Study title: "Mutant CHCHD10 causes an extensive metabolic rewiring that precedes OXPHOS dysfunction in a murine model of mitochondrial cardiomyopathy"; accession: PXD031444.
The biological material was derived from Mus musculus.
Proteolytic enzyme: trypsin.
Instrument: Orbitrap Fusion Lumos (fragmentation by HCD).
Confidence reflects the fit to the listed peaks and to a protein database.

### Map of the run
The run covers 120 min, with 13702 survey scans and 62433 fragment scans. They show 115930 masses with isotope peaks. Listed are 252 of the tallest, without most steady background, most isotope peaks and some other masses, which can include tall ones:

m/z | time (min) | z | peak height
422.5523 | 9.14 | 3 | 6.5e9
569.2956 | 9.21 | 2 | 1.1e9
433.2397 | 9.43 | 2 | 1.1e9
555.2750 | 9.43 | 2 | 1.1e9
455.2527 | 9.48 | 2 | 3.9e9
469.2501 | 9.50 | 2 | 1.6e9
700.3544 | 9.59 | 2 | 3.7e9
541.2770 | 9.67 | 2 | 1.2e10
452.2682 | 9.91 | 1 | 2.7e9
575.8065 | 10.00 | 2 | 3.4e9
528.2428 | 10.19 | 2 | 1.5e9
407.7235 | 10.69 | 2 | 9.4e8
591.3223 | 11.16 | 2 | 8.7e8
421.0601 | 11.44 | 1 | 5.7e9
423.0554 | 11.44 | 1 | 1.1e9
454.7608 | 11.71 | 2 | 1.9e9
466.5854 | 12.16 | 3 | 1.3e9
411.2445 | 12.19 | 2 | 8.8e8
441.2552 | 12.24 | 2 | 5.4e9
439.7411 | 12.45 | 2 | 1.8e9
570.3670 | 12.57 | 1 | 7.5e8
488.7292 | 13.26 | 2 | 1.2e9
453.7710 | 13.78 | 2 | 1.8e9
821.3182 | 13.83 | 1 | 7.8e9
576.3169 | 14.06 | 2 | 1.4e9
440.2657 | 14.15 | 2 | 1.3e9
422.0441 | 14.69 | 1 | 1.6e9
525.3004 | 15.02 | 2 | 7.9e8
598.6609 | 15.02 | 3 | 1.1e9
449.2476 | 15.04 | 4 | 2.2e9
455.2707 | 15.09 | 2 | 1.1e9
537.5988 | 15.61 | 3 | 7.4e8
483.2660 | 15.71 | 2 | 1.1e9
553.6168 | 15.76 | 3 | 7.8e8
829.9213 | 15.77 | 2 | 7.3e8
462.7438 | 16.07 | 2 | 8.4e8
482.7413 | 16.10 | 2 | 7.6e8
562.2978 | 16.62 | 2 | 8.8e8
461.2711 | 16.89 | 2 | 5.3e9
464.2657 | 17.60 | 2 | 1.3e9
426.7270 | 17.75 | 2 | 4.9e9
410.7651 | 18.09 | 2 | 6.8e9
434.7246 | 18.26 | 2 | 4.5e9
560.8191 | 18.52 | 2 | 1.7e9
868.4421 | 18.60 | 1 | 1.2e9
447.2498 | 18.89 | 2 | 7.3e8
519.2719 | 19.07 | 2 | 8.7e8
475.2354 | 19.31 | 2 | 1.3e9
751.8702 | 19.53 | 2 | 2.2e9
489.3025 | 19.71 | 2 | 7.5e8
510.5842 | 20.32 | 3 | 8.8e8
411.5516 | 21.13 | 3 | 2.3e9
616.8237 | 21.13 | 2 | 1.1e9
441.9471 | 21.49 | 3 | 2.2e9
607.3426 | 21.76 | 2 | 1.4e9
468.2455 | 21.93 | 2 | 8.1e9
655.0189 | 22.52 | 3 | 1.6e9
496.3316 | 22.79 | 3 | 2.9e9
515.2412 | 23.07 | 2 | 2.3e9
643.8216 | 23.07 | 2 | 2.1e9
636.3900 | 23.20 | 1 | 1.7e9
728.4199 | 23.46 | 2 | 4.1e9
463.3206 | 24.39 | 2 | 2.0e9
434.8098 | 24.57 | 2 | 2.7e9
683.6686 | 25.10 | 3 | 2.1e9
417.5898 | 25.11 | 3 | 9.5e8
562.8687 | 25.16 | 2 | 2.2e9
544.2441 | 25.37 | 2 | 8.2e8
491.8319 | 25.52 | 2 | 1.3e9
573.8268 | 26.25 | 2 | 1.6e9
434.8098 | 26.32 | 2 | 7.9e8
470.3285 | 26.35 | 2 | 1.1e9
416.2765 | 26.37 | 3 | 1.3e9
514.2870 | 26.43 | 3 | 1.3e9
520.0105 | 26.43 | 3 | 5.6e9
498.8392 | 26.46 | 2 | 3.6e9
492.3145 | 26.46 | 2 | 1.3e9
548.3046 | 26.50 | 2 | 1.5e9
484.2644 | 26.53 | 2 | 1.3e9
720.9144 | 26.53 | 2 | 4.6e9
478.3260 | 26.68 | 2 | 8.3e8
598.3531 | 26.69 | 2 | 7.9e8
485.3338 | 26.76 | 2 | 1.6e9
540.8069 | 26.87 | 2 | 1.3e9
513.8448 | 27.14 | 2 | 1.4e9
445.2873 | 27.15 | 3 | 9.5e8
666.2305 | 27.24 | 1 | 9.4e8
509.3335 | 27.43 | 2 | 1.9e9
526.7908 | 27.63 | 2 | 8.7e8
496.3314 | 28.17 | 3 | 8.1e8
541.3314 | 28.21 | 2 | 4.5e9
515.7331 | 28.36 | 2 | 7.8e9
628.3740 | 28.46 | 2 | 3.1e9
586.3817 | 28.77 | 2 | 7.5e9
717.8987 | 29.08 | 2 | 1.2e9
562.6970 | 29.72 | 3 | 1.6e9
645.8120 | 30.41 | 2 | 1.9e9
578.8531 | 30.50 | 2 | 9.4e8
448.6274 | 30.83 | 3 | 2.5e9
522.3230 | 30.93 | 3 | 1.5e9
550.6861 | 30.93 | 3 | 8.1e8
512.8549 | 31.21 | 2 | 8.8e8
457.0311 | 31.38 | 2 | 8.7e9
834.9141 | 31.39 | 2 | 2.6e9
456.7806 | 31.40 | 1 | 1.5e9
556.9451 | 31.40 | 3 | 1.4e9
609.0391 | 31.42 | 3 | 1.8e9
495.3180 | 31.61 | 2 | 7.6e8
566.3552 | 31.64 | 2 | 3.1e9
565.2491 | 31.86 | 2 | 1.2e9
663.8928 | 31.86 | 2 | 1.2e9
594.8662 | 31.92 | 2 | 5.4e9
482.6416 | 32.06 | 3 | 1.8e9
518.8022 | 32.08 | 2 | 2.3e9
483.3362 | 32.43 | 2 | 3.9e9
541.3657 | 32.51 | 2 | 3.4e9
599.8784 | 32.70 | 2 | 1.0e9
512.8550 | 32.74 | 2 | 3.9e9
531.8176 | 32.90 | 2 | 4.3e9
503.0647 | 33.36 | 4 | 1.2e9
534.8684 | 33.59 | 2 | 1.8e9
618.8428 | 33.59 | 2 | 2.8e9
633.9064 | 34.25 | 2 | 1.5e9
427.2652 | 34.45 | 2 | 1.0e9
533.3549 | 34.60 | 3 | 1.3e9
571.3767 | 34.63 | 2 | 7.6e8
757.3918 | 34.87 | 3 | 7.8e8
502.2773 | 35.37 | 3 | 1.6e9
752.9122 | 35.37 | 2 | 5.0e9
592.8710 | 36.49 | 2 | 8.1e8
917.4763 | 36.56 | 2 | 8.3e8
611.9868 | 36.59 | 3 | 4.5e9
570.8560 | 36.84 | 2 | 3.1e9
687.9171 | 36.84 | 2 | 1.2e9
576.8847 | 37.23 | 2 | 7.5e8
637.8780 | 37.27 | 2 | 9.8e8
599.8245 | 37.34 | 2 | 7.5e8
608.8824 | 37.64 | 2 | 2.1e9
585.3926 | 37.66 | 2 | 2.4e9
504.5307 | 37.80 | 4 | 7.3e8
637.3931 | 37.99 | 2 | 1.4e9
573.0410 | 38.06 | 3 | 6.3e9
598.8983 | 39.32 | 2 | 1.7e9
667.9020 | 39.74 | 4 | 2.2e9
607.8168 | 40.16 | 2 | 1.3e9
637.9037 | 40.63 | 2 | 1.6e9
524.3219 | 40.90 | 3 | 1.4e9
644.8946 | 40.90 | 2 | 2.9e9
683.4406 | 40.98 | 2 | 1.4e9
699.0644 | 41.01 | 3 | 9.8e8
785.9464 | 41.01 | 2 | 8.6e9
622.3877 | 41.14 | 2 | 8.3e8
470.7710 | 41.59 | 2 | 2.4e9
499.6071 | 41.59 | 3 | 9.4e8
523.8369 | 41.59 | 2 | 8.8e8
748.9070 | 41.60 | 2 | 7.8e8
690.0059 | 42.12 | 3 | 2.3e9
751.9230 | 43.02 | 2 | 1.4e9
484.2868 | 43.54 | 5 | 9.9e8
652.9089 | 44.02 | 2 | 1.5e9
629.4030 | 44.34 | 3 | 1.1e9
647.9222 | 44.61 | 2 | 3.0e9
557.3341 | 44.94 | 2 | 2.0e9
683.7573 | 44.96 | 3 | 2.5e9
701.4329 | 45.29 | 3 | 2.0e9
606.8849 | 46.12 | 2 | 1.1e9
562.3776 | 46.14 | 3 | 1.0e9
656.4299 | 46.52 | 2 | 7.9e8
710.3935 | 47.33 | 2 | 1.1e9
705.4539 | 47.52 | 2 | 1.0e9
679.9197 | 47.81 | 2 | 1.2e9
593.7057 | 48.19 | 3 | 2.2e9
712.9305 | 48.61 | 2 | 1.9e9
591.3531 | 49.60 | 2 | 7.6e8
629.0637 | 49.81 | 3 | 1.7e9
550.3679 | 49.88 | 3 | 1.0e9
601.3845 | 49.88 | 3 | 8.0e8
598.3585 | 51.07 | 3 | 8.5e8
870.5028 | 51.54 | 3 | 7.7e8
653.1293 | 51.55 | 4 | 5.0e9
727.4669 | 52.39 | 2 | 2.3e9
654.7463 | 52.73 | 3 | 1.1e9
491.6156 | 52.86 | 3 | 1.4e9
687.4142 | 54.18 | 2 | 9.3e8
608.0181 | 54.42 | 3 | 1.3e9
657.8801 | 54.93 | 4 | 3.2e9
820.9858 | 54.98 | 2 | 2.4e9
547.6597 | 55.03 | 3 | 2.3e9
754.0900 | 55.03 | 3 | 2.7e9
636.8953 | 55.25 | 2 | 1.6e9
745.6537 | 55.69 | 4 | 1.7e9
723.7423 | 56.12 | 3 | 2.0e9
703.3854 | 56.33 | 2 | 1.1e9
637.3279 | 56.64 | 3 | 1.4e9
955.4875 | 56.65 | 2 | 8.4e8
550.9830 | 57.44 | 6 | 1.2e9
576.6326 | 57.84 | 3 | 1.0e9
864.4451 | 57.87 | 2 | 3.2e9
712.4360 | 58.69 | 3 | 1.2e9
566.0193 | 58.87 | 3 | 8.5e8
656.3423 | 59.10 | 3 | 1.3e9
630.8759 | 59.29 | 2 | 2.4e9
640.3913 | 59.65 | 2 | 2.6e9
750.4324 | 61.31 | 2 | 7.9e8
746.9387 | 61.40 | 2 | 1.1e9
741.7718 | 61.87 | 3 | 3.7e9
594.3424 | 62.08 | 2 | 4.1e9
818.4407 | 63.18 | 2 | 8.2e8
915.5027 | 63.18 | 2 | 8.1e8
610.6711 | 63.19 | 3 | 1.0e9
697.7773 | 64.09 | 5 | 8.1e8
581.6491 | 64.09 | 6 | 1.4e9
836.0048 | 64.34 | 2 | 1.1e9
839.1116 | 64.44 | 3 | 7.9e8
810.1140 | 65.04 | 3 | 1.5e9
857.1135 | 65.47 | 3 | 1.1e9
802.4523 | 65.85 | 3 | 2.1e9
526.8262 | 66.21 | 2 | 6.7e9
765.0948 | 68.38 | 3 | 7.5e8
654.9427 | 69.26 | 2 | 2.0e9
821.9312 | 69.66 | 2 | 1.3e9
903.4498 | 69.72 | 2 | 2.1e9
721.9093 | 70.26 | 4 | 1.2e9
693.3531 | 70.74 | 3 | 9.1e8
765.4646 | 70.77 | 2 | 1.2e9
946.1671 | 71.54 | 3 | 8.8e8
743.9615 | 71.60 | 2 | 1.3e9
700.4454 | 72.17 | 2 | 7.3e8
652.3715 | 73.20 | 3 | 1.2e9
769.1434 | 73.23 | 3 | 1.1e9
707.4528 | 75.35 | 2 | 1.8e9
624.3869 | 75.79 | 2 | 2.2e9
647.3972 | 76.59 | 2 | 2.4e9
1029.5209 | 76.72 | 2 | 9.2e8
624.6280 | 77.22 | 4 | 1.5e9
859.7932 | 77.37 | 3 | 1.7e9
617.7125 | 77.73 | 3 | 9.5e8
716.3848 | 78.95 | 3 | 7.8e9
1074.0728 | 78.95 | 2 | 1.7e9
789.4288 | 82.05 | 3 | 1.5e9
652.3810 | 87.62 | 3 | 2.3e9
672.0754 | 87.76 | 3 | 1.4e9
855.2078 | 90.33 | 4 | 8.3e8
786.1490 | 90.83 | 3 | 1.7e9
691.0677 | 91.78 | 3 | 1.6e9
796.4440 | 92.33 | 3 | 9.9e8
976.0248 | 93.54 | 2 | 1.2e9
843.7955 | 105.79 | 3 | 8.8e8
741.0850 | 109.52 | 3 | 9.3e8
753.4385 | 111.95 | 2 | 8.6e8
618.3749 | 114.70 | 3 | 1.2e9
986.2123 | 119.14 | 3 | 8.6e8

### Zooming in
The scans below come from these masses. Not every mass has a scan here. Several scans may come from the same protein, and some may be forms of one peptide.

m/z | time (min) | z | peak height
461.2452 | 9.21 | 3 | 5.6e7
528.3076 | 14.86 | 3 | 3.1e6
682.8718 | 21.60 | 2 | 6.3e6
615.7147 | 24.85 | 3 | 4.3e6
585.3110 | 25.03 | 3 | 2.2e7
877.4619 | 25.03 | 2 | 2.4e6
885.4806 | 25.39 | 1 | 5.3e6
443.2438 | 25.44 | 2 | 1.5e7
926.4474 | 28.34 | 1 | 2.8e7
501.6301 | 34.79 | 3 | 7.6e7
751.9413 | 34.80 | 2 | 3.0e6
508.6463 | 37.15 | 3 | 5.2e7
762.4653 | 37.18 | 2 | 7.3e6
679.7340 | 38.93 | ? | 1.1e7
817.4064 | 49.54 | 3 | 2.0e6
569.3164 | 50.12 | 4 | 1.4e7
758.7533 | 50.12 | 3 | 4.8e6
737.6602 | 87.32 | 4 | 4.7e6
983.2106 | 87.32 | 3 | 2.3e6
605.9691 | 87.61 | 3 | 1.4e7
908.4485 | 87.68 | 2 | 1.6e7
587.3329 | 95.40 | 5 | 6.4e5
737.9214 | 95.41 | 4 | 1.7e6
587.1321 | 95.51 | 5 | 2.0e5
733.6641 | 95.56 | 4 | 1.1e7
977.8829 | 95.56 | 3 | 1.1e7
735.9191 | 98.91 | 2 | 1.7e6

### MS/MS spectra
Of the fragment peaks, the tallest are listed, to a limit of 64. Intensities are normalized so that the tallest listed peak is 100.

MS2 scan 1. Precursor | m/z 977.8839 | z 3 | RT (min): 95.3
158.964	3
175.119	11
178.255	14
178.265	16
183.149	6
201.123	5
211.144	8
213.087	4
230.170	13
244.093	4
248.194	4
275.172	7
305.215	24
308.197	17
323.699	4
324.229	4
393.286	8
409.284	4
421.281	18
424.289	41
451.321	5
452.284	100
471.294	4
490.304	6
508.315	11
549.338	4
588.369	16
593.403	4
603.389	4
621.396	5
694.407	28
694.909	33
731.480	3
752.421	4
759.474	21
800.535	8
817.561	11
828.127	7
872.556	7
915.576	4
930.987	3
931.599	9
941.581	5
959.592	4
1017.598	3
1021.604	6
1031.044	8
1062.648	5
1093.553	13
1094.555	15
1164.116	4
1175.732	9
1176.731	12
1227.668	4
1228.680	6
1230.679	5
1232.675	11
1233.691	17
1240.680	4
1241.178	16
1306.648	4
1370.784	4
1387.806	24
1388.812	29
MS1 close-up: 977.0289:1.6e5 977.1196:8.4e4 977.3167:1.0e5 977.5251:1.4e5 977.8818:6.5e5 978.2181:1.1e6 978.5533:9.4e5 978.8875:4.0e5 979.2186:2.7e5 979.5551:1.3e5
Fragment assignments: {"y1 +R": 175.119, "y4 +PIK[TMTpro]": 817.561, "y4²⁺": 409.284, "y5 +N": 931.599, "y6 +M": 1062.648, "y7 +L": 1175.732, "y7²⁺": 588.369, "y9 +PD": 1387.806, "y9²⁺": 694.407, "y19²⁺": 1240.680, "b1 +[TMTpro]-F": 452.284, "b2 +P": 549.338, "b4 +PL": 759.474, "b5 +I": 872.556, "b6 +S": 959.592, "y4-NH3": 800.535, "y9-NH3": 1370.784, "b6-H2O": 941.581, "a1": 424.289, "a4": 731.480, "int(PL-CO)": 183.149, "int(IS)": 201.123, "int(PL)": 211.144, "int(DP)": 213.087, "int(NE)": 244.093, "int(PPL)": 308.197, "int(PLI)": 324.229, "int(PPLI)": 421.281, "int(PPLIS)": 508.315, "int(PPLISI)": 621.396, "cleaved tag": 305.215, "y9²⁺ 13C": 694.909, "y7 13C": 1176.731, "y9 13C": 1388.812}
Peptide: [TMTpro]-FPPLISINENDPDLMNPIK[TMTpro]R - very strong
From: NADH-ubiquinone oxidoreductase chain 5 (Mtnd5, P03921)

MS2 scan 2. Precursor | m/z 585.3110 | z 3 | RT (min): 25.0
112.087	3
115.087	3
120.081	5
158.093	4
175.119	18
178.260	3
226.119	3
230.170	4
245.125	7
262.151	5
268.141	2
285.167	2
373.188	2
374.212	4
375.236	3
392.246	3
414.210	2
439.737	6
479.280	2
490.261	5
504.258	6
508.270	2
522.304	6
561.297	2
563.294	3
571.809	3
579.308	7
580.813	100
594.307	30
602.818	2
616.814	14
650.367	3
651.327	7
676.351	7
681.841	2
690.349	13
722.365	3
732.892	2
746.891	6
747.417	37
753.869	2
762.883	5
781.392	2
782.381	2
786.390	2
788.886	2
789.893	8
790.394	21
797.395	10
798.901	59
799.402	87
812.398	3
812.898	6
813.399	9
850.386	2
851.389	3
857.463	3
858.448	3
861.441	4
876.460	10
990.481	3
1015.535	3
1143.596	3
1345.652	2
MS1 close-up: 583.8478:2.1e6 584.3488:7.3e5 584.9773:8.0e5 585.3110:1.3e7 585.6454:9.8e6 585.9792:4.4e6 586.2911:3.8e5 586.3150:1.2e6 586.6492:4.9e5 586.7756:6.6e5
Fragment assignments: {"y1 +R": 175.119, "y2 +S": 262.151, "y3 +I": 375.236, "y4 +F": 522.304, "y5 +Q": 650.367, "y6 +P": 747.417, "y6²⁺": 374.212, "y7 +E": 876.460, "y10²⁺ +GAR": 580.813, "y12²⁺ +SD": 681.841, "b1 +[TMTpro]-S": 392.246, "b2 +S": 479.280, "b3 +D": 594.307, "b4 +G": 651.327, "b5 +A": 722.365, "b6²⁺ +R": 439.737, "b7²⁺ +E": 504.258, "b9²⁺ +PQ": 616.814, "b10²⁺ +F": 690.349, "b11²⁺ +I": 746.891, "y1-NH3": 158.093, "y2-NH3": 245.125, "y7-H2O": 858.448, "y8-NH3": 1015.535, "y8-NH3²⁺": 508.270, "y10-NH3": 1143.596, "y10-H2O²⁺": 571.809, "y12-NH3": 1345.652, "b6-NH3": 861.441, "b7-NH3": 990.481, "precursor-H2O³⁺": 579.308, "int(PQ)": 226.119, "int(GAR)": 285.167, "int(PQF)": 373.188, "int(GARE)": 414.210, "R-NH3 immonium": 112.087, "F immonium": 120.081}
Peptide: [TMTpro]-SSDGAREPQFISR - very strong
From: Vitronectin (Vtn, P29788)

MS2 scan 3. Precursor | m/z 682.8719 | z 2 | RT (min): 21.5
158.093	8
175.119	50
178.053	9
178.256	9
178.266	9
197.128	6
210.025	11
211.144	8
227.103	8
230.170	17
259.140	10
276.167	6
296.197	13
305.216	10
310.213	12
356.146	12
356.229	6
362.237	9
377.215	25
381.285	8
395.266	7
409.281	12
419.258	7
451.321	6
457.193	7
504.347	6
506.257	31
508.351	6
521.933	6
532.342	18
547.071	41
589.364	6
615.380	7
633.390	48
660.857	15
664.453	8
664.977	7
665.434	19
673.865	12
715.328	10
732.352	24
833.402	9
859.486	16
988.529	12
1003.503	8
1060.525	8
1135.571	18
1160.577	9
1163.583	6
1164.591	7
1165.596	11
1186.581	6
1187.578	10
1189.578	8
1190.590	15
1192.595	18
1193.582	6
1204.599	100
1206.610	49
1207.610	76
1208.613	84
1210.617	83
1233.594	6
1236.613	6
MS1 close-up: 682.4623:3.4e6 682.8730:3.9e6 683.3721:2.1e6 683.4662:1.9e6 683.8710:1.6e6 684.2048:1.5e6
Fragment assignments: {"y1 +R": 175.119, "y2 +T": 276.167, "y3 +T": 377.215, "y4 +E": 506.257, "y6 +PE": 732.352, "y7 +T": 833.402, "y9 +GL": 1003.503, "b1 +[TMTpro]-G": 362.237, "b2 +G": 419.258, "b3 +L": 532.342, "b4 +T": 633.390, "b6 +PE": 859.486, "b7 +E": 988.529, "y1-NH3": 158.093, "y2-NH3": 259.140, "y6-NH3": 715.328, "b4-H2O": 615.380, "a3": 504.347, "precursor-H2O²⁺": 673.865, "int(PEE)": 356.146, "int(TPEE)": 457.193, "cleaved tag": 305.216}
Peptide: [TMTpro]-GGLTPEETTR - very strong
From: Octanoyl-[acyl-carrier-protein]:protein N-octanoyltransferase LIPT2, mitochondrial (Lipt2, Q9D009)

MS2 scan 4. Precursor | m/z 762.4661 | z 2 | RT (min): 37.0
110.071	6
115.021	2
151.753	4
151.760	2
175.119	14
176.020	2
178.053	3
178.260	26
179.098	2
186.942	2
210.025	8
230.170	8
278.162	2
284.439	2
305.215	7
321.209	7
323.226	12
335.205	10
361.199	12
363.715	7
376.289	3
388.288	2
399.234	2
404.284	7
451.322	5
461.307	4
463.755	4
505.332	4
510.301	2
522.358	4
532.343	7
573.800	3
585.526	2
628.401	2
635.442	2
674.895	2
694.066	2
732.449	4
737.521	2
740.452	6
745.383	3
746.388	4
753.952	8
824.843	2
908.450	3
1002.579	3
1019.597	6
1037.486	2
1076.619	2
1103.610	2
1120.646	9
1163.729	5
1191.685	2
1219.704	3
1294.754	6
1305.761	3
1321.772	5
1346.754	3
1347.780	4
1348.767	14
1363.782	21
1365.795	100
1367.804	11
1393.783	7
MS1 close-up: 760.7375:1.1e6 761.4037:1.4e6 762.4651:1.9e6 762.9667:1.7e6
Fragment assignments: {"y1 +R": 175.119, "y2 +W": 361.199, "y5 +PK[TMTpro]E": 1019.597, "y5²⁺": 510.301, "y6 +T": 1120.646, "b1 +[TMTpro]-V": 404.284, "b2 +T": 505.332, "b5 +PK[TMTpro]E": 1163.729, "y5-NH3": 1002.579, "y6-NH3": 1103.610, "a1": 376.289, "precursor-NH3²⁺": 753.952, "cleaved tag": 305.215}
Peptide: [TMTpro]-VTPK[TMTpro]EWR - moderate
From: Cytochrome c oxidase subunit 7B, mitochondrial (Cox7b, P56393), if the peptide is right

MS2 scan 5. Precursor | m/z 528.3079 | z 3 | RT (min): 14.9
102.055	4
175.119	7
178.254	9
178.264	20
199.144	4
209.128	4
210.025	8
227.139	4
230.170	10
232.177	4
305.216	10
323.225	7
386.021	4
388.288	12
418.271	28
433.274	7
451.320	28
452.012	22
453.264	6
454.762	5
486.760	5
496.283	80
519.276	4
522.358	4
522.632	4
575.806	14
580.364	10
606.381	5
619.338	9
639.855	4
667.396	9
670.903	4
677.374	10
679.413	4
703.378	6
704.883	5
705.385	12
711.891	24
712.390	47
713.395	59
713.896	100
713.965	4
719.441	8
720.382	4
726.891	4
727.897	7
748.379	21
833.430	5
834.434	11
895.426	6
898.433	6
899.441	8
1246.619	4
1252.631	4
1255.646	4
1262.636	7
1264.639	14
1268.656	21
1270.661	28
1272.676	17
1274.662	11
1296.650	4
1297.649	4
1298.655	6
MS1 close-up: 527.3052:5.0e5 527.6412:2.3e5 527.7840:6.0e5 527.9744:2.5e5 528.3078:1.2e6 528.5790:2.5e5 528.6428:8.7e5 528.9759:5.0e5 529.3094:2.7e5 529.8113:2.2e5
Fragment assignments: {"y1 +K[TMTpro]": 451.320, "y2 +E": 580.364, "y4²⁺ +VR": 418.271, "b1 +[TMTpro]-Q": 433.274, "b3 +GE": 619.338, "b4 +E": 748.379, "y3-NH3": 719.441, "a4": 720.382, "precursor-NH3³⁺": 522.632, "E immonium": 102.055, "cleaved tag": 305.216}
Peptide: [TMTpro]-QGEEVREK[TMTpro] - strong
From: Butyrophilin-like protein 9 (Btnl9, Q8BJE2)

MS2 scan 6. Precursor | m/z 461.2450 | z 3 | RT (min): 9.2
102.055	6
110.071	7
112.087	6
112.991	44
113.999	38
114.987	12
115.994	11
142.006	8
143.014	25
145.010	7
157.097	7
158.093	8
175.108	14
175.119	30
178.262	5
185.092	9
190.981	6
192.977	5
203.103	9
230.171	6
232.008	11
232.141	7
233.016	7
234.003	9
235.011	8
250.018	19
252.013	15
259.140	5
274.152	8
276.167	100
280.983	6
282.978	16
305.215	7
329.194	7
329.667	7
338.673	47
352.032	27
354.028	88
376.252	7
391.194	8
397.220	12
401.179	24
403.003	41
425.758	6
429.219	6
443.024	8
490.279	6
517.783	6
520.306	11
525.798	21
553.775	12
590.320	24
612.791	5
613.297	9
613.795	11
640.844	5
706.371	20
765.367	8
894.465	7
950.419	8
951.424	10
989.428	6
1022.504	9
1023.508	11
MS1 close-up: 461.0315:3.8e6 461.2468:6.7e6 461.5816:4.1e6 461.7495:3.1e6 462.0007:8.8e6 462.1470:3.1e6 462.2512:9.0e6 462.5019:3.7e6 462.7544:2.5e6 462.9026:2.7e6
Fragment assignments: {"y1 +R": 175.119, "y2 +T": 276.167, "y3 +D": 391.194, "y4²⁺ +R": 274.152, "y5²⁺ +Q[Deamidated]": 338.673, "b1 +[TMTpro]-A": 376.252, "b3 +SG": 520.306, "b5 +AD": 706.371, "b8²⁺ +Q[Deamidated]RD": 553.775, "y1-NH3": 158.093, "y2-NH3": 259.140, "y5-H2O²⁺": 329.667, "y9-NH3": 989.428, "int(DQ[Deamidated]R)": 401.179, "R-NH3 immonium": 112.087, "cleaved tag": 305.215}
Peptide: [TMTpro]-ASGADQ[Deamidated]RDTR - moderate or [TMTpro]-ASGADQRDTR via the M+1 peak - very weak
A deamidated peptide is hard to tell from a heavier isotope of the unmodified one.
From: Microtubule-associated protein 6 (Map6, Q7TSJ2)

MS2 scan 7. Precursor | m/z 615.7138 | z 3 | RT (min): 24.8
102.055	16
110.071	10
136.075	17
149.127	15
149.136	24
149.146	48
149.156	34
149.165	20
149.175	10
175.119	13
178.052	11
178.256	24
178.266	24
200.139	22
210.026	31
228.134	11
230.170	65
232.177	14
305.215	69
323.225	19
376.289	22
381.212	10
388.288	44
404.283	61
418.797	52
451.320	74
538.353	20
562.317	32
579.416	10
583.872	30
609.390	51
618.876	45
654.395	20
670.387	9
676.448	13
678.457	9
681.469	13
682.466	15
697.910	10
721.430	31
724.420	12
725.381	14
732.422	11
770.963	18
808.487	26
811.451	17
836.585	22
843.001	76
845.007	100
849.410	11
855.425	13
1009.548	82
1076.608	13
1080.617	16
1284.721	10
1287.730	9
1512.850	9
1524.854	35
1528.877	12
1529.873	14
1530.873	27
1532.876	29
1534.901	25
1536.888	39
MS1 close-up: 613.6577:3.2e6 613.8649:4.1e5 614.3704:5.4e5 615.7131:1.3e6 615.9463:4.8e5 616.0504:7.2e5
Fragment assignments: {"y1 +K[TMTpro]": 451.320, "y2 +S": 538.353, "y3 +A": 609.390, "y4 +D": 724.420, "y5 +S": 811.451, "y7 +PT": 1009.548, "y8²⁺ +K[TMTpro]": 721.430, "b1 +[TMTpro]-V": 404.283, "b2 +K[TMTpro]": 836.585, "b2²⁺": 418.797, "b6²⁺": 618.876, "b7²⁺ +A": 654.395, "b8²⁺ +S": 697.910, "a1": 376.289, "cleaved tag": 305.215}
Peptide: [TMTpro]-VK[TMTpro]PTSDASK[TMTpro] - very strong
From: Microtubule-associated protein 6 (Map6, Q7TSJ2)

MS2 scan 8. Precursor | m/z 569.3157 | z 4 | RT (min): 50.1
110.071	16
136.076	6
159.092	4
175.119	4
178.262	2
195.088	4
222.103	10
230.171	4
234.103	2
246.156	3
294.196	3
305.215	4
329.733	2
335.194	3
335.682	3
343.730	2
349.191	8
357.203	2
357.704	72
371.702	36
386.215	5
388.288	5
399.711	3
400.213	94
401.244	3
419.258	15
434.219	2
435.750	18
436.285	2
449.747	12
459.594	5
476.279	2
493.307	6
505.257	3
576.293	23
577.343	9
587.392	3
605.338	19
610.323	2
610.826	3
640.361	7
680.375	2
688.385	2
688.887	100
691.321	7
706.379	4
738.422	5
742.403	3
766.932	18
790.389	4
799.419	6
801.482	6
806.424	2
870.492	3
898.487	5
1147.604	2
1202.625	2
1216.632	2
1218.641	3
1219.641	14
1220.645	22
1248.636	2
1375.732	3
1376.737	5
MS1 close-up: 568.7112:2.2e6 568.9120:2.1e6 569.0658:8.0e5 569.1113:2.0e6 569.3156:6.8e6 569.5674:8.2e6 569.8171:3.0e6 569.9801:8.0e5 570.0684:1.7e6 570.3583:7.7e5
Fragment assignments: {"y1 +R": 175.119, "y4 +MAG": 434.219, "y5 +A": 505.257, "y6 +A": 576.293, "y7 +D": 691.321, "y8 +V": 790.389, "y10²⁺ +GK[TMTpro]": 640.361, "y11²⁺ +P": 688.887, "y11³⁺": 459.594, "y12²⁺ +V": 738.422, "y13²⁺ +G": 766.932, "b1 +[TMTpro]-N": 419.258, "b2 +W": 605.338, "b3 +H": 742.403, "b3²⁺": 371.702, "b4 +G": 799.419, "b4²⁺": 400.213, "b5 +V": 898.487, "b5²⁺": 449.747, "y11-NH3²⁺": 680.375, "a2": 577.343, "a5": 870.492, "int(HG)": 195.088, "int(PGK[TMTpro]VD)": 801.482, "H immonium": 110.071, "W immonium": 159.092, "cleaved tag": 305.215}
Peptide: [TMTpro]-NWHGVPGK[TMTpro]VDAAMAGR - very strong
From: Vitronectin (Vtn, P29788)

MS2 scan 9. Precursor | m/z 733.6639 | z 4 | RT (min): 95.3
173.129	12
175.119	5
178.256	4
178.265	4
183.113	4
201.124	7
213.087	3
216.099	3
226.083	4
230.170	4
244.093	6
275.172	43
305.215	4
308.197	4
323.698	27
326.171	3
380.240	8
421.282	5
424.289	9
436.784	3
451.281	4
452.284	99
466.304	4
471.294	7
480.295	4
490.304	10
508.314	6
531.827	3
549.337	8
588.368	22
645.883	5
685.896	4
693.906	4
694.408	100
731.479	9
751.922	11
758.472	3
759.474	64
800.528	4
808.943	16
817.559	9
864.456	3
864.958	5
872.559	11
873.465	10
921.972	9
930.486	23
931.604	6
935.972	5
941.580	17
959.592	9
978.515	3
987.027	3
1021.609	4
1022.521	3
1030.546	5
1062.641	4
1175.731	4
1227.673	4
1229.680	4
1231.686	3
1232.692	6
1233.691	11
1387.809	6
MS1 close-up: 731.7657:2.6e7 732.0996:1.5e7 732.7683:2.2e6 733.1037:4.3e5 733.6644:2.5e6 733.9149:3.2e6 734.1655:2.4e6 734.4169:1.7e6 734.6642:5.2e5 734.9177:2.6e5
Same neutral mass as scan 1, at another charge and at about the same time. Recurring here: that scan's y1, y4, y5, y6, y7, y7²⁺, y9 and y9²⁺.
Fragment assignments: {"y1 +R": 175.119, "y4 +PIK[TMTpro]": 817.559, "y5 +N": 931.604, "y5²⁺": 466.304, "y6 +M": 1062.641, "y6²⁺": 531.827, "y7 +L": 1175.731, "y7²⁺": 588.368, "y8²⁺ +D": 645.883, "y9 +P": 1387.809, "y9²⁺": 694.408, "y10²⁺ +D": 751.922, "y11²⁺ +N": 808.943, "y12²⁺ +E": 873.465, "y13²⁺ +N": 930.486, "y14²⁺ +I": 987.027, "y15²⁺ +S": 1030.546, "b1 +[TMTpro]-F": 452.284, "b2 +P": 549.337, "b4 +PL": 759.474, "b5 +I": 872.559, "b6 +S": 959.592, "y4-NH3": 800.528, "y9-NH3²⁺": 685.896, "y12-H2O²⁺": 864.456, "y12-NH3²⁺": 864.958, "y13-NH3²⁺": 921.972, "y14-NH3²⁺": 978.515, "y19-H2O²⁺": 1231.686, "b6-H2O": 941.580, "a1": 424.289, "a4": 731.479, "int(IS-CO)": 173.129, "int(IS-H2O)": 183.113, "int(IS)": 201.124, "int(DP)": 213.087, "int(NE-CO)": 216.099, "int(NE-H2O)": 226.083, "int(NE)": 244.093, "int(PPL)": 308.197, "int(PDL)": 326.171, "int(PPLI)": 421.282, "int(PPLIS)": 508.314, "cleaved tag": 305.215}
Peptide: [TMTpro]-FPPLISINENDPDLMNPIK[TMTpro]R - very strong
From: NADH-ubiquinone oxidoreductase chain 5 (Mtnd5, P03921)

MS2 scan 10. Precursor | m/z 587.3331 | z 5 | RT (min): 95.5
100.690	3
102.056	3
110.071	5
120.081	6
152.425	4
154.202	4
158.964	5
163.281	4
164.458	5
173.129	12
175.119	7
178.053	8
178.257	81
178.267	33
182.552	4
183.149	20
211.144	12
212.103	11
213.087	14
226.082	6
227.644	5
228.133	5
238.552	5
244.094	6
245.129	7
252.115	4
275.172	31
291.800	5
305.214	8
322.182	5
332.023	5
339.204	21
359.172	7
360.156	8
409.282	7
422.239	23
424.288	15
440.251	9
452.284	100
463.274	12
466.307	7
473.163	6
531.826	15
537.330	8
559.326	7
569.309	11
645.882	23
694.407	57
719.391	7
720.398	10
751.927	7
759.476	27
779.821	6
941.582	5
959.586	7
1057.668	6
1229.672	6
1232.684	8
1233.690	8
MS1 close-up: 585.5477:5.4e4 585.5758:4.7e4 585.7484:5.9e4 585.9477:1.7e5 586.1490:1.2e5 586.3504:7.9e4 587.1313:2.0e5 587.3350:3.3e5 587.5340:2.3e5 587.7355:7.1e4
Fragment assignments: {"y1 +R": 175.119, "y4²⁺ +PIK[TMTpro]": 409.282, "y5²⁺ +N": 466.307, "y6²⁺ +M": 531.826, "y8²⁺ +DL": 645.882, "y9²⁺ +P": 694.407, "y9³⁺": 463.274, "y10²⁺ +D": 751.927, "b1 +[TMTpro]-F": 452.284, "b4 +PPL": 759.476, "b6 +IS": 959.586, "b6-H2O": 941.582, "a1": 424.288, "int(NEND)": 473.163, "E immonium": 102.056, "F immonium": 120.081, "cleaved tag": 305.214}
Peptide: [TMTpro]-FPPLISINENDPDLMNPIK[TMTpro]R via the M+1 peak - strong
From: NADH-ubiquinone oxidoreductase chain 5 (Mtnd5, P03921)

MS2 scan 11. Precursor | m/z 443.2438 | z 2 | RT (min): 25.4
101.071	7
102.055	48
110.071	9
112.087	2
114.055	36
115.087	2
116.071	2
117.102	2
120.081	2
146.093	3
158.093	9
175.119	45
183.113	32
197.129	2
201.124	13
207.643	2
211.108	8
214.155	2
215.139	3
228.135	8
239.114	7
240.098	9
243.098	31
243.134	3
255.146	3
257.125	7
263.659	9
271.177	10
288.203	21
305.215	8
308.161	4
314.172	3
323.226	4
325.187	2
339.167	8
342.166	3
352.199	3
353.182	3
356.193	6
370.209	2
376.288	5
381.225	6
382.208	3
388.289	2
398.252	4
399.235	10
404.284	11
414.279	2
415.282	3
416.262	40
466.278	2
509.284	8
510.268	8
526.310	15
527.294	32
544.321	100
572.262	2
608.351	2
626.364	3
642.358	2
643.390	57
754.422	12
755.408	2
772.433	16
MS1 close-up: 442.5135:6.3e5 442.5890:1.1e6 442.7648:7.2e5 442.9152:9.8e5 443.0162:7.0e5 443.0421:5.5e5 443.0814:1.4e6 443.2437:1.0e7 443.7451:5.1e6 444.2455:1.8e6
Fragment assignments: {"y1 +R": 175.119, "y2 +L": 288.203, "y3 +Q": 416.262, "y4 +Q": 544.321, "y5 +V": 643.390, "y6 +E": 772.433, "b1 +[Acetyl]-A": 114.055, "b2 +E": 243.098, "b3 +V": 342.166, "y1-NH3": 158.093, "y2-NH3": 271.177, "y3-H2O": 398.252, "y3-NH3": 399.235, "y4-H2O": 526.310, "y4-NH3": 527.294, "y5-NH3": 626.364, "y6-H2O": 754.422, "y6-NH3": 755.408, "a3": 314.172, "int(VQ)": 228.135, "int(QQ)": 257.125, "int(VQQ)": 356.193, "int(QQL)": 370.209, "Q immonium": 101.071, "E immonium": 102.055, "R-NH3 immonium": 112.087}
Peptide: [Acetyl]-AEVQQLR - very strong
From: Protein FAM136A (Fam136a, Q9CR98)

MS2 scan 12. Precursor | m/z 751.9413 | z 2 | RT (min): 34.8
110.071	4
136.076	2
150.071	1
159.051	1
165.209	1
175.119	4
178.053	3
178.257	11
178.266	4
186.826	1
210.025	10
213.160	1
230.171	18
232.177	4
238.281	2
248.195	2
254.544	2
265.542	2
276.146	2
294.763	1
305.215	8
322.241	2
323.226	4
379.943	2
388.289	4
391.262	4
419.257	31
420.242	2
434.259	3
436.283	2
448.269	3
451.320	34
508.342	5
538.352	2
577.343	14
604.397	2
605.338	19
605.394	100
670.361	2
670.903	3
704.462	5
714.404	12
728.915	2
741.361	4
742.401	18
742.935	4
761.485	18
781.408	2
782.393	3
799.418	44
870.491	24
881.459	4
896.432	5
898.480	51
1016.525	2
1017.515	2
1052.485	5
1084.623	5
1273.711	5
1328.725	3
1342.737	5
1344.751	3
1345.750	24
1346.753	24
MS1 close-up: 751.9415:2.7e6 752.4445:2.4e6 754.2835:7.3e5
Compared with scan 8, this peptide measures about 771.37 Da lighter. Shared peaks include scan 8's b1, b2, b3, b4 and b5.
Fragment assignments: {"y1 +K[TMTpro]": 451.320, "y2 +G": 508.342, "y3 +P": 605.394, "y4 +V": 704.462, "y5 +G": 761.485, "y7 +WH": 1084.623, "b1 +[TMTpro]-N": 419.257, "b2 +W": 605.338, "b3 +H": 742.401, "b4 +G": 799.418, "b5 +V": 898.480, "b4-H2O": 781.408, "b4-NH3": 782.393, "b5-NH3": 881.459, "a1": 391.262, "a2": 577.343, "a3": 714.404, "a5": 870.491, "precursor-H2O²⁺": 742.935, "H immonium": 110.071, "cleaved tag": 305.215}
Peptide: [TMTpro]-NWHGVPGK[TMTpro] - very strong
From: Vitronectin (Vtn, P29788) (or a close relative)

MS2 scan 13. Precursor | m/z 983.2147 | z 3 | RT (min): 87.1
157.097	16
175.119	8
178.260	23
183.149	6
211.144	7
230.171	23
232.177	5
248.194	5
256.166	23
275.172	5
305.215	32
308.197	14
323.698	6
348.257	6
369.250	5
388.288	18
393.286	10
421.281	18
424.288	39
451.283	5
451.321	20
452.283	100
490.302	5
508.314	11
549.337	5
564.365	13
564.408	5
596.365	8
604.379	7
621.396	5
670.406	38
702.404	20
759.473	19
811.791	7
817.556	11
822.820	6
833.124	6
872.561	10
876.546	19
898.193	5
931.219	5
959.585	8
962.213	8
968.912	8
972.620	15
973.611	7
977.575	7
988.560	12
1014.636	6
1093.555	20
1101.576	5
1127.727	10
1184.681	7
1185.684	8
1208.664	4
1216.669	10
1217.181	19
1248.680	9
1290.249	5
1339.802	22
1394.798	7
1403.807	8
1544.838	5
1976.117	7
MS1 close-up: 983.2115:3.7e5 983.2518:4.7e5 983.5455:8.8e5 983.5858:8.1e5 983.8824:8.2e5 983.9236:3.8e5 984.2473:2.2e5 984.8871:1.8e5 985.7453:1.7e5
Compared with scan 1, this peptide measures about 15.99 Da heavier. The peaks in common include scan 1's b1, b2, b4, b5, b6, y1 and y4. Shifted by that mass, divided by the ion's charge: that scan's y7²⁺ to 596.365, y9 to 1403.807, y9²⁺ to 702.404, y19²⁺ to 1248.680.
Fragment assignments: {"y1 +R": 175.119, "y4 +PIK[TMTpro]": 817.556, "y7²⁺ +LM[Oxidation]N": 596.365, "y9 +PD": 1403.807, "y9²⁺": 702.404, "y19²⁺": 1248.680, "b1 +[TMTpro]-F": 452.283, "b2 +P": 549.337, "b4 +PL": 759.473, "b5 +I": 872.561, "b6 +S": 959.585, "b11": 1544.838, "y6-CH4SO": 1014.636, "y7-CH4SO": 1127.727, "y7-CH4SO²⁺": 564.365, "y9-CH4SO": 1339.802, "y9-CH4SO²⁺": 670.406, "a1": 424.288, "int(PPL)": 308.197, "int(PPLI)": 421.281, "int(PPLIS)": 508.314, "int(PPLISI)": 621.396, "cleaved tag": 305.215}
Peptide: [TMTpro]-FPPLISINENDPDLM[Oxidation]NPIK[TMTpro]R - strong
From: NADH-ubiquinone oxidoreductase chain 5 (Mtnd5, P03921)

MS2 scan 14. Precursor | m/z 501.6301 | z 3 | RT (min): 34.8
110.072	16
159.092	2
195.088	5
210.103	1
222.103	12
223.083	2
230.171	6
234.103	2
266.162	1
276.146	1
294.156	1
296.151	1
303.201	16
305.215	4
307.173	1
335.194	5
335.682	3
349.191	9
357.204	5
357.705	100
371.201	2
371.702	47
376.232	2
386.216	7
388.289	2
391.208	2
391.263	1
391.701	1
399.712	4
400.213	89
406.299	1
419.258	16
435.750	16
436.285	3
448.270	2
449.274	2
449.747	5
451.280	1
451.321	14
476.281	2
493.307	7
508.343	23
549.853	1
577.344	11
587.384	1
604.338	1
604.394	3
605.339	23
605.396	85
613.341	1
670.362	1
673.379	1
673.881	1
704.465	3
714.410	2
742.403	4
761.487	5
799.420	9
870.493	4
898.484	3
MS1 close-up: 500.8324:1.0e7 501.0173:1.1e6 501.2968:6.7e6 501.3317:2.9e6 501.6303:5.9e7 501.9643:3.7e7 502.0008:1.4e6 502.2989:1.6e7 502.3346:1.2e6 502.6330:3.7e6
Same neutral mass as scan 12, in a different charge state and at about the same time. Recurring here: scan 12's b3, b4, b5, y1, y2, y3, y4 and y5.
Fragment assignments: {"y1 +K[TMTpro]": 451.321, "y2 +G": 508.343, "y3 +P": 605.396, "y3²⁺": 303.201, "y4 +V": 704.465, "y5 +G": 761.487, "b1 +[TMTpro]-N": 419.258, "b2 +W": 605.339, "b3 +H": 742.403, "b3²⁺": 371.702, "b4 +G": 799.420, "b4²⁺": 400.213, "b5 +V": 898.484, "b5²⁺": 449.747, "y3-H2O": 587.384, "b4-H2O²⁺": 391.208, "b4-NH3²⁺": 391.701, "a1": 391.263, "a2": 577.344, "a5": 870.493, "int(HG)": 195.088, "int(HGV)": 294.156, "H immonium": 110.072, "W immonium": 159.092, "cleaved tag": 305.215}
Peptide: [TMTpro]-NWHGVPGK[TMTpro] - very strong
From: Vitronectin (Vtn, P29788) (or a close relative)

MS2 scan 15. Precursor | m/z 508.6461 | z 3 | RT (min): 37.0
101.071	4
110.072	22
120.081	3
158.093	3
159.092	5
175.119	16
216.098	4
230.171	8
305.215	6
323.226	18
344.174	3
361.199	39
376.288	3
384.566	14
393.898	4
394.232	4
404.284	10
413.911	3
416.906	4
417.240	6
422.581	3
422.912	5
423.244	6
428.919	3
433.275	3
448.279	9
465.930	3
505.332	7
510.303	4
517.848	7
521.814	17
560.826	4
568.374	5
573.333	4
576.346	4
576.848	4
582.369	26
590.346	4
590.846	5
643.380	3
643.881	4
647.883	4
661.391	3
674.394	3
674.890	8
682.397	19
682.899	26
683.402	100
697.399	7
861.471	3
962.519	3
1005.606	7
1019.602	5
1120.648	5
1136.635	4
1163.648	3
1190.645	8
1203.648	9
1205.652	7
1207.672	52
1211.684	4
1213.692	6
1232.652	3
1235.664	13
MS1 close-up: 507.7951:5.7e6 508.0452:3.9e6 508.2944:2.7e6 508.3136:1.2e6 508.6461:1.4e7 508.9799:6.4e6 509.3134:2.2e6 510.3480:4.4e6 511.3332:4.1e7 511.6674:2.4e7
Fragment assignments: {"y1 +R": 175.119, "y2 +W": 361.199, "y5 +PK[TMTpro]E": 1019.602, "y5²⁺": 510.303, "y6 +T": 1120.648, "y6²⁺": 560.826, "b1 +[TMTpro]-V": 404.284, "b2 +T": 505.332, "b4²⁺ +PK[TMTpro]": 517.848, "b5²⁺ +E": 582.369, "y1-NH3": 158.093, "y2-NH3": 344.174, "a1": 376.288, "W immonium": 159.092, "cleaved tag": 305.215}
Peptide: [TMTpro]-VTPK[TMTpro]EWR - very strong
From: Cytochrome c oxidase subunit 7B, mitochondrial (Cox7b, P56393)

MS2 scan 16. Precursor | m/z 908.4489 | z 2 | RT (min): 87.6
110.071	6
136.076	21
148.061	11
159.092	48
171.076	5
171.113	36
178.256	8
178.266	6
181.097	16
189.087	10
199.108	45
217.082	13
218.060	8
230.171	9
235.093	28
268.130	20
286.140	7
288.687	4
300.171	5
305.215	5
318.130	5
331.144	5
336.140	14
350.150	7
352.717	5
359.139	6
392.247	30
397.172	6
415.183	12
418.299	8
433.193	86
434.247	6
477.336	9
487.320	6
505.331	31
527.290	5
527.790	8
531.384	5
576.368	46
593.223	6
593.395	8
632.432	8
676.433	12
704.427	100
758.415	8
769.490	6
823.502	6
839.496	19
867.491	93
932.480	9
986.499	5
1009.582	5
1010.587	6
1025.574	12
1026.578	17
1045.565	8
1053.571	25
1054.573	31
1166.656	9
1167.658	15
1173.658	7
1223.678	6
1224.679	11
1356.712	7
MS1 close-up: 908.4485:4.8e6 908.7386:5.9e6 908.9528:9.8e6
Fragment assignments: {"y1 +E": 148.061, "y2 +S": 235.093, "y3 +T": 336.140, "y4 +P": 433.193, "y5 +C[Carbamidomethyl]": 593.223, "b1 +[TMTpro]-S": 392.247, "b2 +I": 505.331, "b3 +A": 576.368, "b4 +Q": 704.427, "b5 +Y": 867.491, "b6 +W": 1053.571, "b7 +L": 1166.656, "b8 +G": 1223.678, "y2-H2O": 217.082, "y3-H2O": 318.130, "y4-H2O": 415.183, "b2-H2O": 487.320, "a2": 477.336, "a4": 676.433, "a5": 839.496, "a6": 1025.574, "int(TS-H2O)": 171.076, "int(LG)": 171.113, "int(PT-H2O)": 181.097, "int(TS)": 189.087, "int(PT)": 199.108, "int(GC[Carbamidomethyl])": 218.060, "int(PTS-H2O)": 268.130, "int(PTS)": 286.140, "int(WL)": 300.171, "int(LGC[Carbamidomethyl])": 331.144, "int(YW)": 350.150, "int(C[Carbamidomethyl]PT)": 359.139, "Y immonium": 136.076, "W immonium": 159.092, "cleaved tag": 305.215, "b6 13C": 1054.573}
Peptide: [TMTpro]-SIAQYWLGC[Carbamidomethyl]PTSE - very strong
From: Vitronectin (Vtn, P29788)

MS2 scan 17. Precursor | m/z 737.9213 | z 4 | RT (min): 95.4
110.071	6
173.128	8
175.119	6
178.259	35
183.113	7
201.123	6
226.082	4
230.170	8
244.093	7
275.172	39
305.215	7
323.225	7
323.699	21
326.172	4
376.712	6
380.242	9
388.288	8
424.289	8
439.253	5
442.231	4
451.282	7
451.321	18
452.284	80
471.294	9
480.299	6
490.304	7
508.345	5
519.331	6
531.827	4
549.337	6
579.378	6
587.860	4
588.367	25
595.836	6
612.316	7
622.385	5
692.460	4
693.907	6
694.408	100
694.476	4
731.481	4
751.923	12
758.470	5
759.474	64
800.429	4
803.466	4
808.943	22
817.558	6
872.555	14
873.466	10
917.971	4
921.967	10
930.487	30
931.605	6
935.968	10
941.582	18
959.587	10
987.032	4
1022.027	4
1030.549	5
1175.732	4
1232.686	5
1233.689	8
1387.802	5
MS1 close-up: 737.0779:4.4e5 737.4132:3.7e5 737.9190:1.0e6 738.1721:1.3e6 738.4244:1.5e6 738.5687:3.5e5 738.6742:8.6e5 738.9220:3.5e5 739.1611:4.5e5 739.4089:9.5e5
Fragment assignments: {"y1 +R": 175.119, "y4 +PIK[TMTpro]": 817.558, "y5 +N": 931.605, "y6²⁺ +M": 531.827, "y7 +L": 1175.732, "y7²⁺": 588.367, "y18³⁺": 800.429, "b1 +[TMTpro]-F": 452.284, "b2 +P": 549.337, "b4 +PL": 759.474, "b5 +I": 872.555, "b6 +S": 959.587, "b6-H2O": 941.582, "a1": 424.289, "a4": 731.481, "cleaved tag": 305.215}
Peptide: [TMTpro]-FPPLISINENDP[Oxidation]DLMNPIK[TMTpro]R via the M+1 peak - moderate or [TMTpro]-FPP[Oxidation]LISINENDPDLMNPIK[TMTpro]R via the M+1 peak - very weak
Same sequence; the site is what is uncertain.
From: NADH-ubiquinone oxidoreductase chain 5 (Mtnd5, P03921)

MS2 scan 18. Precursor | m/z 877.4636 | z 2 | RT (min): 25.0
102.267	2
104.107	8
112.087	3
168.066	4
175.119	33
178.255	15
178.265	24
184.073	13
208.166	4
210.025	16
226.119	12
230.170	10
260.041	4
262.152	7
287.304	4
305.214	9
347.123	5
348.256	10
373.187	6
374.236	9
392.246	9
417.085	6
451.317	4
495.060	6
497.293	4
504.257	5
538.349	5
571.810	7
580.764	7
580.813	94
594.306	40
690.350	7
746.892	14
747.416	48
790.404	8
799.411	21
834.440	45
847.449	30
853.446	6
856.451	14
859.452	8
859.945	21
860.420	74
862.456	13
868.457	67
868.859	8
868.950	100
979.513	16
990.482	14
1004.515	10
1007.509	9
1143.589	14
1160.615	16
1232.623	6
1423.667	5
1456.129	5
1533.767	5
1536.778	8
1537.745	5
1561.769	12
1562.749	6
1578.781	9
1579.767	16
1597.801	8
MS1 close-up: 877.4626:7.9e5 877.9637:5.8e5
The same neutral mass as scan 2, at another charge and at about the same time. Shared peaks include scan 2's b3, b7²⁺, b10²⁺, b11²⁺, y1, y2, y6 and y10²⁺.
Fragment assignments: {"y1 +R": 175.119, "y2 +S": 262.152, "y6": 747.416, "y10": 1160.615, "y10²⁺": 580.813, "b1 +[TMTpro]-S": 392.246, "b3 +SD": 594.306, "b7": 1007.509, "b7²⁺": 504.257, "b9 +PQ": 1232.623, "b10²⁺ +F": 690.350, "b11²⁺ +I": 746.892, "b12²⁺ +S": 790.404, "y10-NH3": 1143.589, "y10-H2O²⁺": 571.810, "b7-NH3": 990.482, "a7": 979.513, "precursor-H2O²⁺": 868.457, "precursor-NH3²⁺": 868.950, "int(PQ)": 226.119, "int(PQF)": 373.187, "R-NH3 immonium": 112.087, "cleaved tag": 305.214}
Peptide: [TMTpro]-SSDGAREPQFISR - very strong
From: Vitronectin (Vtn, P29788)

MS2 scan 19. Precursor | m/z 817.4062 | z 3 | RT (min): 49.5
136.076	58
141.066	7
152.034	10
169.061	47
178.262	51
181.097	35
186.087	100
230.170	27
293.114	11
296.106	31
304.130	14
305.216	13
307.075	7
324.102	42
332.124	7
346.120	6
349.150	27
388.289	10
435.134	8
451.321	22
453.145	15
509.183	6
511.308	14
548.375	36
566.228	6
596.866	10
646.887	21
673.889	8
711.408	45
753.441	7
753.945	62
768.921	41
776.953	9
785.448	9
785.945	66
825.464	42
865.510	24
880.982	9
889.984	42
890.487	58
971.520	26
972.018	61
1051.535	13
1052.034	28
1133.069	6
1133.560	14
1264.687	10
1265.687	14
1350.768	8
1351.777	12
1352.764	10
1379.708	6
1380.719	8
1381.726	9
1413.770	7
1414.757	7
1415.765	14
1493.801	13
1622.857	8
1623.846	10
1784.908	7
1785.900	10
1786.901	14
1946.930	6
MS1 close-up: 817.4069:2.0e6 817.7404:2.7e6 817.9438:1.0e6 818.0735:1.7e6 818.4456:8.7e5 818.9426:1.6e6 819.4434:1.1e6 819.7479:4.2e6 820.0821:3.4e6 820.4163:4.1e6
Fragment assignments: {"y1 +K[TMTpro]": 451.321, "y2 +P": 548.375, "y5 +PGY": 865.510, "y6²⁺ +R": 511.308, "y9²⁺ +TAV": 646.887, "y10²⁺ +E": 711.408, "y11²⁺ +D": 768.921, "y12²⁺ +L": 825.464, "y13²⁺ +E": 889.984, "y14²⁺ +Y": 971.520, "y15²⁺ +C[Carbamidomethyl]": 1051.535, "y16²⁺ +Y": 1133.069, "b2 +GQ": 186.087, "b3 +Y": 349.150, "b4 +C[Carbamidomethyl]": 509.183, "y13-H2O²⁺": 880.982, "b2-NH3": 169.061, "b3-NH3": 332.124, "int(YE)": 293.114, "int(YC[Carbamidomethyl]-CO)": 296.106, "int(YC[Carbamidomethyl])": 324.102, "int(C[Carbamidomethyl]YE-H2O)": 435.134, "int(C[Carbamidomethyl]YE)": 453.145, "int(C[Carbamidomethyl]YEL)": 566.228, "Y immonium": 136.076, "cleaved tag": 305.216, "y13²⁺ 13C": 890.487, "y15²⁺ 13C": 1052.034}
Peptide: GQYC[Carbamidomethyl]YELDETAVRPGYPK[TMTpro] - very strong
From: Vitronectin (Vtn, P29788)

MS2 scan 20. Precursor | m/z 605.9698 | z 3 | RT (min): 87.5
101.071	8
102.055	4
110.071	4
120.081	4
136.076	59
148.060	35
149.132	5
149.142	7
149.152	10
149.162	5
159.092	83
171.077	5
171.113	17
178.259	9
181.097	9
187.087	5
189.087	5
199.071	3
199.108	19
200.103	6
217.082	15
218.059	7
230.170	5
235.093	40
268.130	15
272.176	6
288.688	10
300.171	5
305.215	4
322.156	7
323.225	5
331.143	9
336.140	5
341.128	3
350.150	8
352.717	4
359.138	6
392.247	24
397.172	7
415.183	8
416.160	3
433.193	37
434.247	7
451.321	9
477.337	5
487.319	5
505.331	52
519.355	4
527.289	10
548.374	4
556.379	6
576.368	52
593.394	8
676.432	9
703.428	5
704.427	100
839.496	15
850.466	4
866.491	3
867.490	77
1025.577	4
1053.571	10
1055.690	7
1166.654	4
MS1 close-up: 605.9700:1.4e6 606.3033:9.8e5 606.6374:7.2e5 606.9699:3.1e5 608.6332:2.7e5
The same neutral mass as scan 16, at another charge and at about the same time. Shared peaks include that scan's b4, b5, b6, b7, y1, y2, y3 and y4.
Fragment assignments: {"y1 +E": 148.060, "y2 +S": 235.093, "y3 +T": 336.140, "y4 +P": 433.193, "b1 +[TMTpro]-S": 392.247, "b2 +I": 505.331, "b3 +A": 576.368, "b4 +Q": 704.427, "b5 +Y": 867.490, "b6 +W": 1053.571, "b7 +L": 1166.654, "y2-H2O": 217.082, "y4-H2O": 415.183, "b2-H2O": 487.319, "b5-NH3": 850.466, "a2": 477.337, "a3": 548.374, "a4": 676.432, "a5": 839.496, "a6": 1025.577, "int(TS-H2O)": 171.077, "int(LG)": 171.113, "int(PT-H2O)": 181.097, "int(TS)": 189.087, "int(PT)": 199.108, "int(AQ)": 200.103, "int(GC[Carbamidomethyl])": 218.059, "int(WL-CO)": 272.176, "int(WL)": 300.171, "int(YW-CO)": 322.156, "int(LGC[Carbamidomethyl])": 331.143, "int(C[Carbamidomethyl]PT-H2O)": 341.128, "int(YW)": 350.150, "int(C[Carbamidomethyl]PT)": 359.138, "int(GC[Carbamidomethyl]PT)": 416.160, "Q immonium": 101.071, "E immonium": 102.055, "Y immonium": 136.076, "W immonium": 159.092, "cleaved tag": 305.215}
Peptide: [TMTpro]-SIAQYWLGC[Carbamidomethyl]PTSE - very strong
From: Vitronectin (Vtn, P29788)

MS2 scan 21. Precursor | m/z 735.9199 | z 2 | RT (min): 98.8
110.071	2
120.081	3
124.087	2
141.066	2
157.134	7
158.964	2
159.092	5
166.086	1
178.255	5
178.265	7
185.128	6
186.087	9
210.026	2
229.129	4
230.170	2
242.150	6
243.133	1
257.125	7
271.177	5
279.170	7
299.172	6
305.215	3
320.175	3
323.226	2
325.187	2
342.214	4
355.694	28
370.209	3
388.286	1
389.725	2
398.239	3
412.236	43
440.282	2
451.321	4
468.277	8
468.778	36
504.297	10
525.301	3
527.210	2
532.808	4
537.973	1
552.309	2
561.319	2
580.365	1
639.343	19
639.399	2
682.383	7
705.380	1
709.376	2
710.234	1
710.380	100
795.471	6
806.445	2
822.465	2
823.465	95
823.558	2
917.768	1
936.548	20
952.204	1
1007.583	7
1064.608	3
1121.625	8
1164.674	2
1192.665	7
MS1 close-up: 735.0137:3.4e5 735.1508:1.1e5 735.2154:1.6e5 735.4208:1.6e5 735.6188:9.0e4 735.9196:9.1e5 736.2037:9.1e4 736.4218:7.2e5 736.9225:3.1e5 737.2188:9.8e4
Fragment assignments: {"y1 +F": 166.086, "y2 +I": 279.170, "b1 +[TMTpro]-Y": 468.277, "b2 +G": 525.301, "b3 +N": 639.343, "b4 +A": 710.380, "b5 +I": 823.465, "b6 +L": 936.548, "b7 +A": 1007.583, "b8 +G": 1064.608, "b9 +G": 1121.625, "b10 +A": 1192.665, "a1": 440.282, "a4": 682.383, "a5": 795.471, "a10": 1164.674, "int(AI-CO)": 157.134, "int(AI)": 185.128, "int(NA)": 186.087, "int(LAG)": 242.150, "int(AGGA)": 257.125, "int(NAI)": 299.172, "F immonium": 120.081, "cleaved tag": 305.215}
Peptide: [TMTpro]-YGNAILAGGAIF - very strong
From: Cytochrome c oxidase subunit 7B, mitochondrial (Cox7b, P56393)

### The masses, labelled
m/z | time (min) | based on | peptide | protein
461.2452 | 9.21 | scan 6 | [TMTpro]-ASGADQ[Deamidated]RDTR (uncertain) | Map6
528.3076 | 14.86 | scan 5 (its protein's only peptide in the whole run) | [TMTpro]-QGEEVREK[TMTpro] | Btnl9 (rests on one peptide)
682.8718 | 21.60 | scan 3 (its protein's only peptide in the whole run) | [TMTpro]-GGLTPEETTR | Lipt2 (rests on one peptide)
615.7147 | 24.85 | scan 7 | [TMTpro]-VK[TMTpro]PTSDASK[TMTpro] | Map6
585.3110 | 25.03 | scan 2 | [TMTpro]-SSDGAREPQFISR | Vtn
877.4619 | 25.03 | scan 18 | [TMTpro]-SSDGAREPQFISR | Vtn
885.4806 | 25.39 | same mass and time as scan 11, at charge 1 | [Acetyl]-AEVQQLR | Fam136a
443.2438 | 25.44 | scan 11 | [Acetyl]-AEVQQLR | Fam136a
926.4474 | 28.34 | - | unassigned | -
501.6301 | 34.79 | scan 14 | [TMTpro]-NWHGVPGK[TMTpro] | Vtn (or a close relative)
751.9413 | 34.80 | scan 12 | [TMTpro]-NWHGVPGK[TMTpro] | Vtn (or a close relative)
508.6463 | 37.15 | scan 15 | [TMTpro]-VTPK[TMTpro]EWR | Cox7b
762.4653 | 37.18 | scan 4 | [TMTpro]-VTPK[TMTpro]EWR (uncertain) | Cox7b, if the peptide is right
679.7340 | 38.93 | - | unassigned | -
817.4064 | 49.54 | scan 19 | GQYC[Carbamidomethyl]YELDETAVRPGYPK[TMTpro] | Vtn
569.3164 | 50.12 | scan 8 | [TMTpro]-NWHGVPGK[TMTpro]VDAAMAGR | Vtn
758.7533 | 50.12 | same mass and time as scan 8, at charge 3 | [TMTpro]-NWHGVPGK[TMTpro]VDAAMAGR | Vtn
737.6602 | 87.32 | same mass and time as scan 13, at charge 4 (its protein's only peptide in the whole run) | [TMTpro]-FPPLISINENDPDLM[Oxidation]NPIK[TMTpro]R | Mtnd5 (rests on one peptide)
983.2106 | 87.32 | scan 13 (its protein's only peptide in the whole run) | [TMTpro]-FPPLISINENDPDLM[Oxidation]NPIK[TMTpro]R | Mtnd5 (rests on one peptide)
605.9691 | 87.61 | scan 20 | [TMTpro]-SIAQYWLGC[Carbamidomethyl]PTSE | Vtn
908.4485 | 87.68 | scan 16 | [TMTpro]-SIAQYWLGC[Carbamidomethyl]PTSE | Vtn
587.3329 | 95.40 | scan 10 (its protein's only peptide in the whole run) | [TMTpro]-FPPLISINENDPDLMNPIK[TMTpro]R via the M+1 peak | Mtnd5 (rests on one peptide)
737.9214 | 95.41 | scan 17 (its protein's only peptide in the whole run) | [TMTpro]-FPPLISINENDP[Oxidation]DLMNPIK[TMTpro]R via the M+1 peak (site uncertain) | Mtnd5 (rests on one peptide)
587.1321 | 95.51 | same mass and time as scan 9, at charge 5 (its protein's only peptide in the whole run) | [TMTpro]-FPPLISINENDPDLMNPIK[TMTpro]R | Mtnd5 (rests on one peptide)
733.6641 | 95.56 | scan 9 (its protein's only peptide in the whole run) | [TMTpro]-FPPLISINENDPDLMNPIK[TMTpro]R | Mtnd5 (rests on one peptide)
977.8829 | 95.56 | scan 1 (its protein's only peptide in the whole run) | [TMTpro]-FPPLISINENDPDLMNPIK[TMTpro]R | Mtnd5 (rests on one peptide)
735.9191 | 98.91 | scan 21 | [TMTpro]-YGNAILAGGAIF | Cox7b

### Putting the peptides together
- Scans 2, 8, 12, 14, 16, 18, 19 and 20: 5 peptides of Vitronectin (Vtn, P29788). These scans cover residues 176-193, 324-352 and 465-477 of its 478 residues. 1 of the peptides could also come from a close relative.
- Scans 6 and 7: 2 peptides of Microtubule-associated protein 6 (Map6, Q7TSJ2). These scans cover residues 273-282 and 571-579 of its 906 residues.
- Scans 15 and 21: 2 peptides of Cytochrome c oxidase subunit 7B, mitochondrial (Cox7b, P56393). These scans cover residues 37-48 and 72-78 of its 80 residues. Scan 4 may belong here too.